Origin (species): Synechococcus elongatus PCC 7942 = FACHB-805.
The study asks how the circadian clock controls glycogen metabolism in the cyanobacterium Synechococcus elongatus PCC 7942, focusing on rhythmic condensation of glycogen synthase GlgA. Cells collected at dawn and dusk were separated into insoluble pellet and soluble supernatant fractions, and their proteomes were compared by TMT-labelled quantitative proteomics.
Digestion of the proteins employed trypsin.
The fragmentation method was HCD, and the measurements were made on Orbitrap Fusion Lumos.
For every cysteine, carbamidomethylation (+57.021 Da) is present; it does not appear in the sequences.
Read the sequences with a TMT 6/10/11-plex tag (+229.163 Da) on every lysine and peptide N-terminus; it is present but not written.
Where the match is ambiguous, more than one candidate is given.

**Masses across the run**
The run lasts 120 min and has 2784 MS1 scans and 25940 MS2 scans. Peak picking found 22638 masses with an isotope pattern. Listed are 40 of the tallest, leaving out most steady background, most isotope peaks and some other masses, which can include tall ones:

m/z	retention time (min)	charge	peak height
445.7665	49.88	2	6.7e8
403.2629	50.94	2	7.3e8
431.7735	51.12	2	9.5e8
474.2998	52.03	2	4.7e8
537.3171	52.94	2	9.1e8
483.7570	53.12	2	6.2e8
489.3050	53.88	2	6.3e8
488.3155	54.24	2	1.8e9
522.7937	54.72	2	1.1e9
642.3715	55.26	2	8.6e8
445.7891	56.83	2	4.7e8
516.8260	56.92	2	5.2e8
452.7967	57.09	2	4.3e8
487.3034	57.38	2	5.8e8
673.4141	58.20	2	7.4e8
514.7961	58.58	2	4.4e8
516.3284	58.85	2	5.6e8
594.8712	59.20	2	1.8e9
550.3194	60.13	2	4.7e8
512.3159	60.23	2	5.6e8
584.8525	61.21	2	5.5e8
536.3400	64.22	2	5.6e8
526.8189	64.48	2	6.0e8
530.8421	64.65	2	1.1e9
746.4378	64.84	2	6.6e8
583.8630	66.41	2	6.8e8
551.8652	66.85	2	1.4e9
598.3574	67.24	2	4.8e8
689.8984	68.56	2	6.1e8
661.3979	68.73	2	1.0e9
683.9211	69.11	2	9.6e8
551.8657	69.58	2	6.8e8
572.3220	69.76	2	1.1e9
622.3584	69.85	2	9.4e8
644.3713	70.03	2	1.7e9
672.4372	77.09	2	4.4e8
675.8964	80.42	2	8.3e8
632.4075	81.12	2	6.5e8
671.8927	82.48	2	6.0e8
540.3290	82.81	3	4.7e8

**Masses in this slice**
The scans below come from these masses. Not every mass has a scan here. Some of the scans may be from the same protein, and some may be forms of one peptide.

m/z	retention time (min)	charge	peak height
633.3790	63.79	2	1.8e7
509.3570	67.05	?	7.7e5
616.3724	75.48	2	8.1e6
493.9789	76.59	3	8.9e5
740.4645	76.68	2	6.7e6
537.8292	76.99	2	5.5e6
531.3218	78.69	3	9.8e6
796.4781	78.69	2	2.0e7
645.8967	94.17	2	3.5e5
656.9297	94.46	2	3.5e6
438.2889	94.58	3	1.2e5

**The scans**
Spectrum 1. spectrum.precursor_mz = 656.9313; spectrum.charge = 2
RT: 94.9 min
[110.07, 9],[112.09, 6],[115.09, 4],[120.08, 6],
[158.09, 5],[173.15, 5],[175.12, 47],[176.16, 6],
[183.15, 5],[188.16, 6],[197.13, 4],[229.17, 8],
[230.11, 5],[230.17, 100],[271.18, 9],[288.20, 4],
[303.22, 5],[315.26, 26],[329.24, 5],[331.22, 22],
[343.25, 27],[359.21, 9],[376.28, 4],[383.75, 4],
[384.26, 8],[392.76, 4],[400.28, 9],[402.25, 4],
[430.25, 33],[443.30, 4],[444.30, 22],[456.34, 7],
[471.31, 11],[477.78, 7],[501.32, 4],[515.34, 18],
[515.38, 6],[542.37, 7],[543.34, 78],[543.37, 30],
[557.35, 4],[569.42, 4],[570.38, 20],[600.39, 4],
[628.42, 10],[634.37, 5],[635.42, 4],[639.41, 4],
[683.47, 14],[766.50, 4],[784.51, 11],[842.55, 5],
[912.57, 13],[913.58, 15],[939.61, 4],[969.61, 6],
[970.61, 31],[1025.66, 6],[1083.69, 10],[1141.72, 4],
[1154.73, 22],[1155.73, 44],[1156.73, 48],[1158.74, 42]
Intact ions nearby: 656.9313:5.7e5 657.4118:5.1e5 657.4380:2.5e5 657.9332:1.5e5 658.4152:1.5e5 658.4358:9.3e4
Ions assigned: 230.17 = intact tag, 175.12 = y1, 970.61 = y9, 343.25 = b1, 315.26 = a1, 570.38 = b4, 913.58 = y8, 683.47 = b5, 912.57 = b7, 784.51 = b6, 471.31 = b3, 271.18 = y2-NH3, 400.28 = b2, 384.26 = y3-NH3, 1025.66 = b8, 112.09 = imm. R-NH3, 158.09 = y1-NH3, 842.55 = y7, 766.50 = b6-H2O, 288.20 = y2
Best hit: IGAVLTQILR
Certainty: firm

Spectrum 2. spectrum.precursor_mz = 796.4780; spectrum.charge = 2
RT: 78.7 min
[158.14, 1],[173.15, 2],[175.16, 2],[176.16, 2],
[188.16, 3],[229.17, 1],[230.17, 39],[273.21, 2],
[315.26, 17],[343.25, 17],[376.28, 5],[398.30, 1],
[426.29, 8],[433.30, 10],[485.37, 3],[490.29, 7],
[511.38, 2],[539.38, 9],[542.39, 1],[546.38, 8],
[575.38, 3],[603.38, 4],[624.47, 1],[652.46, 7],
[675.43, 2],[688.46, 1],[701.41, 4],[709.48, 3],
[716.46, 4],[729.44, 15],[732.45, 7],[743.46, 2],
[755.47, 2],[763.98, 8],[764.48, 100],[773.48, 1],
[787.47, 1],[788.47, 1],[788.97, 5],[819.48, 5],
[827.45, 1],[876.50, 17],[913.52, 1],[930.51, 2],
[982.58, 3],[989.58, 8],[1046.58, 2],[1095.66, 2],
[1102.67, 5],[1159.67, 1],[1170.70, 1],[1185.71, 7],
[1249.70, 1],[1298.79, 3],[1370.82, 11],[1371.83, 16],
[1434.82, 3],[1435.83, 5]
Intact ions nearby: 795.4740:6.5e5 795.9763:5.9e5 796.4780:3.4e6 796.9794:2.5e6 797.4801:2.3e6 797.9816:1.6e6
Ions assigned: 764.48 = precursor-CH4SO²⁺, 230.17 = intact tag, 343.25 = b1, 876.50 = y7, 315.26 = a1, 433.30 = y2, 539.38 = b3-CH4SO, 426.29 = b2-CH4SO, 989.58 = y8, 546.38 = y3, 732.45 = y5, 1185.71 = y10-CH4SO, 652.46 = b4-CH4SO, 490.29 = b2, 376.28 = y1, 819.48 = y6, 1102.67 = y9, 603.38 = b3, 716.46 = b4, 982.58 = b8-CH4SO, 575.38 = a3, 709.48 = b5-CH4SO, 755.47 = b5-H2O, 675.43 = y4, 1046.58 = b8, 1095.66 = b9-CH4SO, 1249.70 = y10, 773.48 = b5, 787.47 = precursor-H2O²⁺, 688.46 = a4, 1159.67 = b9
Best hit: LM(+15.99)LLGSGELGK
Certainty: firm

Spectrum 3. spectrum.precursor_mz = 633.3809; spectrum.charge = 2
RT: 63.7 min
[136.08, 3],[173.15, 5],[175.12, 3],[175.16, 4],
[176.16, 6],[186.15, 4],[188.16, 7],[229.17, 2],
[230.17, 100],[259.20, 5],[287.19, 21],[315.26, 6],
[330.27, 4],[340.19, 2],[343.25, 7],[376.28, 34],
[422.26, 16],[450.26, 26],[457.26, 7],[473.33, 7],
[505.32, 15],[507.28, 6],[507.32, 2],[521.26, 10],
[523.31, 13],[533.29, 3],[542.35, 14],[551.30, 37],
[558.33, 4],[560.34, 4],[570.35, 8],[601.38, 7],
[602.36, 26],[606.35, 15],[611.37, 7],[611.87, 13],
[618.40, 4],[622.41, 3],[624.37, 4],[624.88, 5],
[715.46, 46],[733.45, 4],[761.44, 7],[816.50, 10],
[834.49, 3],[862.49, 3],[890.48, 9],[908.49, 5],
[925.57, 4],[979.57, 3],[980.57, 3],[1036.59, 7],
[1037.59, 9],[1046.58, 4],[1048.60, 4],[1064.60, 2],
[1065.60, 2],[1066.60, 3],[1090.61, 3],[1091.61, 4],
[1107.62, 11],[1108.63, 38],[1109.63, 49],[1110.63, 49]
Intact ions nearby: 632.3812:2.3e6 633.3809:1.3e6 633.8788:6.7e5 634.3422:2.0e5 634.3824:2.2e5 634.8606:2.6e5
Ions assigned: 230.17 = intact tag, 715.46 = y4, 551.30 = b3, 376.28 = y1, 450.26 = b2, 287.19 = b1, 422.26 = a2, 505.32 = y2, 523.31 = a3, 816.50 = y5, 890.48 = b6, 761.44 = b5, 259.20 = a1, 624.88 = precursor-H2O²⁺ 13C, 624.37 = precursor-H2O²⁺, 618.40 = y3, 733.45 = a5, 862.49 = a6, 136.08 = imm. Y, 533.29 = b3-H2O, 980.57 = y6 13C, 979.57 = y6, 340.19 = internal-PLE
Best hit: GYTPLEK
Certainty: firm

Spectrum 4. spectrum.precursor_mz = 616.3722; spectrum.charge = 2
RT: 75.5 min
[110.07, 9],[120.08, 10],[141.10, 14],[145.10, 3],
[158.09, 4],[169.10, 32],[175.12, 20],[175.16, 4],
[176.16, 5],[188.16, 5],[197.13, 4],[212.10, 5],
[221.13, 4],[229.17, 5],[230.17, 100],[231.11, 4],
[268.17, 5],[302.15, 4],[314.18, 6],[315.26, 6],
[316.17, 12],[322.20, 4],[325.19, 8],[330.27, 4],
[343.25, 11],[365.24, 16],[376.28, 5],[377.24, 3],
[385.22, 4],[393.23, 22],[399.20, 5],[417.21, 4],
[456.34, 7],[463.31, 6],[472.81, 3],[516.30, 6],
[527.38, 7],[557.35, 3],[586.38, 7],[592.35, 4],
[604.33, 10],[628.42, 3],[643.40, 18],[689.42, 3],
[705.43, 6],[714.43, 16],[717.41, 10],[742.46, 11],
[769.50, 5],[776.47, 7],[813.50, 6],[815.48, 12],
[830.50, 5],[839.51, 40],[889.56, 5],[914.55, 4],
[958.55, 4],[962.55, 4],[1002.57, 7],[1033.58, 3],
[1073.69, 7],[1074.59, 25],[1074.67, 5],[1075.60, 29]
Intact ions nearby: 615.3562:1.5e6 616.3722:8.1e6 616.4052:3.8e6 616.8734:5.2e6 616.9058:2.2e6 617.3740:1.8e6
Ions assigned: 230.17 = intact tag, 839.51 = y8, 393.23 = b1, 175.12 = y1, 365.24 = a1, 742.46 = y7, 717.41 = b4, 604.33 = b3, 325.19 = internal-PNL, 314.18 = y3-NH3, 830.50 = b5, 958.55 = b7, 158.09 = y1-NH3, 385.22 = y4-NH3, 689.42 = a4, 628.42 = y6
Best hit: YPNLLAGVR
Certainty: firm
Apparently also in the isolation window: LLALESK, 2+, precursor 616.41. Ions: 376.28 = y1, 456.34 = b2, 463.31 = y2, 527.38 = b3, 592.35 = y3, 705.43 = y4, 769.50 = b5, 776.47 = y5, 889.56 = y6

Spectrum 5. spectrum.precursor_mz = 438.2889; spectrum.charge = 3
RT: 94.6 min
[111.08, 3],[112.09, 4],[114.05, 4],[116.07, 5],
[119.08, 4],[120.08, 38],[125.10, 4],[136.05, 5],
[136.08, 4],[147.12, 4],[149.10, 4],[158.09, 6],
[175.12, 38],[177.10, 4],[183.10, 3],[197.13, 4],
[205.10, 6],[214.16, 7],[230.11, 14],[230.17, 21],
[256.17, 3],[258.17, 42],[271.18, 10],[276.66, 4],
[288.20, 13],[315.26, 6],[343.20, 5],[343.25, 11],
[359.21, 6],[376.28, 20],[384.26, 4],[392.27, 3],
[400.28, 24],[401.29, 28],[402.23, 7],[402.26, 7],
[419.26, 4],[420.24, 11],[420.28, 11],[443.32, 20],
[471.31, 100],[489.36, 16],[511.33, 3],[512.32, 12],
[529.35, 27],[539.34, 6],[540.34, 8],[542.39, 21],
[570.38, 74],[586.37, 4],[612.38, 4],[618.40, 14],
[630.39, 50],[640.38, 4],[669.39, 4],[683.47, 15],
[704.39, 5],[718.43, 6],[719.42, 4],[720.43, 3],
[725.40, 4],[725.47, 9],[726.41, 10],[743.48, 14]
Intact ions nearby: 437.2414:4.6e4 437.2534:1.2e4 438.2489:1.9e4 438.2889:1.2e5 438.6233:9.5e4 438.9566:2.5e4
The same neutral mass as scan 1, at another charge and at about the same time. Recurring here: scan 1's b1, b2, b3, b4, b5, y1 and y2.
Ions assigned: 471.31 = b3, 570.38 = b4, 630.39 = y5, 175.12 = y1, 401.29 = y3, 529.35 = y4, 400.28 = b2, 542.39 = a4, 230.17 = intact tag, 443.32 = a3, 683.47 = b5, 743.48 = y6, 230.11 = internal-TQ, 288.20 = y2, 512.32 = y4-NH3, 343.25 = b1, 271.18 = y2-NH3, 725.47 = y6-H2O, 315.26 = a1, 158.09 = y1-NH3, 343.20 = internal-LTQ, 112.09 = imm. R-NH3, 384.26 = y3-NH3, 612.38 = y5-H2O, 511.33 = y4-H2O
Best hit: IGAVLTQILR
Certainty: firm

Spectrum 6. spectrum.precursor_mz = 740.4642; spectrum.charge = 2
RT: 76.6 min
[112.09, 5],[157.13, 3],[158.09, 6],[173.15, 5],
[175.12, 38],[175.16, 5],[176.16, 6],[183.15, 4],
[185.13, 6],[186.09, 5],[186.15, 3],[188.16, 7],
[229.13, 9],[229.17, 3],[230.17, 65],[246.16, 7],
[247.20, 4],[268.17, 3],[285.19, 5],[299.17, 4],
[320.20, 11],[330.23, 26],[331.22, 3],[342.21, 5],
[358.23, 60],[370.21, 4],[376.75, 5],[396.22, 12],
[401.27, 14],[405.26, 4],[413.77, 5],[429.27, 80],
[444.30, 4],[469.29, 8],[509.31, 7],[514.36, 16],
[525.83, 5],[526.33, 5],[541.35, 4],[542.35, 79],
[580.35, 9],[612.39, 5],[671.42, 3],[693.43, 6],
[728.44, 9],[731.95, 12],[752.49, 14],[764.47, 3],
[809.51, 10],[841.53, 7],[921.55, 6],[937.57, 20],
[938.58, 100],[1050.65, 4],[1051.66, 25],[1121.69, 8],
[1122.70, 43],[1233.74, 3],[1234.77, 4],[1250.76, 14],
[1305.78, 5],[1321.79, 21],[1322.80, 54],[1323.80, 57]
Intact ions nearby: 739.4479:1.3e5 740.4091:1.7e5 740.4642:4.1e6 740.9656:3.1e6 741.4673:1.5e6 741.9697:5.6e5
Ions assigned: 938.58 = y9, 429.27 = b2, 542.35 = b3, 230.17 = intact tag, 358.23 = b1, 1122.70 = y11, 175.12 = y1, 330.23 = a1, 1051.66 = y10, 937.57 = b7, 514.36 = a3, 401.27 = a2, 752.49 = b5, 731.95 = precursor-NH3²⁺, 396.22 = internal-PLGQ, 809.51 = b6, 728.44 = y7, 580.35 = internal-PLGQLA, 229.13 = y2-NH3, 1121.69 = b9, 841.53 = y8, 246.16 = y2, 509.31 = internal-PLGQL, 921.55 = y9-NH3, 185.13 = internal-AL, 158.09 = y1-NH3, 526.33 = y10²⁺, 186.09 = internal-GQ, 342.21 = y3-NH3, 112.09 = imm. R-NH3, 1234.77 = b10, 1050.65 = b8, 299.17 = internal-LGQ, 370.21 = internal-GQLA, 157.13 = internal-AL-CO, 671.42 = y6, 268.17 = internal-PLG
Best hit: QALPLGQLAIAR
Certainty: firm

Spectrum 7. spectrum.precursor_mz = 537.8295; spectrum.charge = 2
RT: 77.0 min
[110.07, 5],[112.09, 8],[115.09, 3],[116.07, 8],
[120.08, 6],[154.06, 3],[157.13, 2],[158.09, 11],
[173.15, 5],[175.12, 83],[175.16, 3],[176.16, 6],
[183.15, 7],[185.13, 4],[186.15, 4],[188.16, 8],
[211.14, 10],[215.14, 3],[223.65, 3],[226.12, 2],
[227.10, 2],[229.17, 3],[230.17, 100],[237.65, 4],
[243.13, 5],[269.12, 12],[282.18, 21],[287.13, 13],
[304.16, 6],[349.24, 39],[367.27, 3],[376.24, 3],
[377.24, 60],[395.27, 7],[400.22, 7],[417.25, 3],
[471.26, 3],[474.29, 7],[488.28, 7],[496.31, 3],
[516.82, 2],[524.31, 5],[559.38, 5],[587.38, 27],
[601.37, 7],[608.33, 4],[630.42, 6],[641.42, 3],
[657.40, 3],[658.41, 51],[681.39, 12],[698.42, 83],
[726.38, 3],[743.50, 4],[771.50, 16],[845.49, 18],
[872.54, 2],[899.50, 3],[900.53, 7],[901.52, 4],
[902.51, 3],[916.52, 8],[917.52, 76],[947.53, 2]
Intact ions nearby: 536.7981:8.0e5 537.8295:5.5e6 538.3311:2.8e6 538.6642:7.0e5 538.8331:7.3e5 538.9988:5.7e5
Ions assigned: 230.17 = intact tag, 175.12 = y1, 698.42 = y6, 377.24 = b1, 658.41 = b4, 349.24 = a1, 587.38 = b3, 282.18 = internal-PLA, 771.50 = b5, 287.13 = y2-NH3, 681.39 = y6-NH3, 158.09 = y1-NH3, 211.14 = internal-PL, 112.09 = imm. R-NH3, 900.53 = b6, 183.15 = internal-PL-CO, 488.28 = y4, 400.22 = y3-NH3, 474.29 = b2, 601.37 = y5, 395.27 = internal-PLAL, 630.42 = a4, 304.16 = y2, 120.08 = imm. F, 524.31 = internal-PLALE, 243.13 = internal-LE, 559.38 = a3, 743.50 = a5, 185.13 = internal-LA, 901.52 = b6 13C, 215.14 = internal-LE-CO, 417.25 = y3, 471.26 = y4-NH3, 872.54 = a6, 157.13 = internal-LA-CO
Best hit: FPLALER
Certainty: firm

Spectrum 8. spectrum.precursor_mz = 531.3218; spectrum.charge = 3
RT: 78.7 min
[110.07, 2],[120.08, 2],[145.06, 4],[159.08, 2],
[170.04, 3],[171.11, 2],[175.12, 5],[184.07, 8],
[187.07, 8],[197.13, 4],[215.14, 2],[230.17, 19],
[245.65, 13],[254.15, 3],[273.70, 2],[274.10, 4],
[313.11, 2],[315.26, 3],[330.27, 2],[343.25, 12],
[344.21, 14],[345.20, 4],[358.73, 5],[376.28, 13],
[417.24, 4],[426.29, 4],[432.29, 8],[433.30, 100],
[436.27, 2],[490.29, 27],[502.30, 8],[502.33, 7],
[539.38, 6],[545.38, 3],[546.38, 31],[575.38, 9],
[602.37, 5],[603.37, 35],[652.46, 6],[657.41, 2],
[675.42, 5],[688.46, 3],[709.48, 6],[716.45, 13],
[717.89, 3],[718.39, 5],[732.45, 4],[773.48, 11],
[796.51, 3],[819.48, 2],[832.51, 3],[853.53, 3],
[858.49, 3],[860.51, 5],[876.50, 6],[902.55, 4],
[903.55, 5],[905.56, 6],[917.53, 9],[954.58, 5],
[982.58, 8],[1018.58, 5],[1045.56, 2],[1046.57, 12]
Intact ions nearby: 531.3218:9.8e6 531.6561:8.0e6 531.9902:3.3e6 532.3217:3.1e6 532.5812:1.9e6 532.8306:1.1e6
The same neutral mass as scan 2, in a different charge state and at about the same time. The peaks in common include scan 2's b8, y1, y2, y3, y4, y5, y6 and y7.
Ions assigned: 433.30 = y2, 603.37 = b3, 546.38 = y3, 490.29 = b2, 230.17 = intact tag, 716.45 = b4, 376.28 = y1, 1046.57 = b8, 343.25 = b1, 773.48 = b5, 575.38 = a3, 917.53 = b7, 187.07 = internal-GE, 982.58 = b8-CH4SO, 876.50 = y7, 539.38 = b3-CH4SO, 652.46 = b4-CH4SO, 709.48 = b5-CH4SO, 1018.58 = a8, 675.42 = y4, 860.51 = b6, 732.45 = y5, 417.24 = y10³⁺, 274.10 = internal-SGE, 426.29 = b2-CH4SO, 145.06 = internal-GS, 315.26 = a1, 858.49 = y7-H2O, 853.53 = b7-CH4SO, 832.51 = a6, 796.51 = b6-CH4SO, 688.46 = a4, 273.70 = y3²⁺, 657.41 = y4-H2O, 159.08 = internal-GE-CO, 819.48 = y6, 171.11 = internal-LG
Best hit: LM(+15.99)LLGSGELGK
Certainty: firm

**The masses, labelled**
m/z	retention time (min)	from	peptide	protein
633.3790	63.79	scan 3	GYTPLEK	TPR repeat (Q31PR3)
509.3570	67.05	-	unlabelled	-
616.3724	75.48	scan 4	YPNLLAGVR	argD
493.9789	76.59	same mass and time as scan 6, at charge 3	QALPLGQLAIAR	TPR repeat (Q31PR3)
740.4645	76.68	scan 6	QALPLGQLAIAR	TPR repeat (Q31PR3)
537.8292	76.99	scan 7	FPLALER	argD
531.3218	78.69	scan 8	LM(+15.99)LLGSGELGK	purT
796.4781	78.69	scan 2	LM(+15.99)LLGSGELGK	purT
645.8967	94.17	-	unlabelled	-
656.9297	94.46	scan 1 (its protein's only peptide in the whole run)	IGAVLTQILR	2-hydroxyacid dehydrogenase-like (Q31NJ2) (rests on one peptide)
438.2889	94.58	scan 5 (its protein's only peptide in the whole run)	IGAVLTQILR	2-hydroxyacid dehydrogenase-like (Q31NJ2) (rests on one peptide)

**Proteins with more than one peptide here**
- Scans 3 and 6: 2 peptides of TPR repeat (Synpcc7942_0926, Q31PR3). These scans cover residues 61-67 and 314-325 of its 419 residues.
- Scans 4 and 7: 2 peptides of Acetylornithine aminotransferase (argD, Q31PP6). These scans cover residues 34-40 and 344-352 of its 422 residues.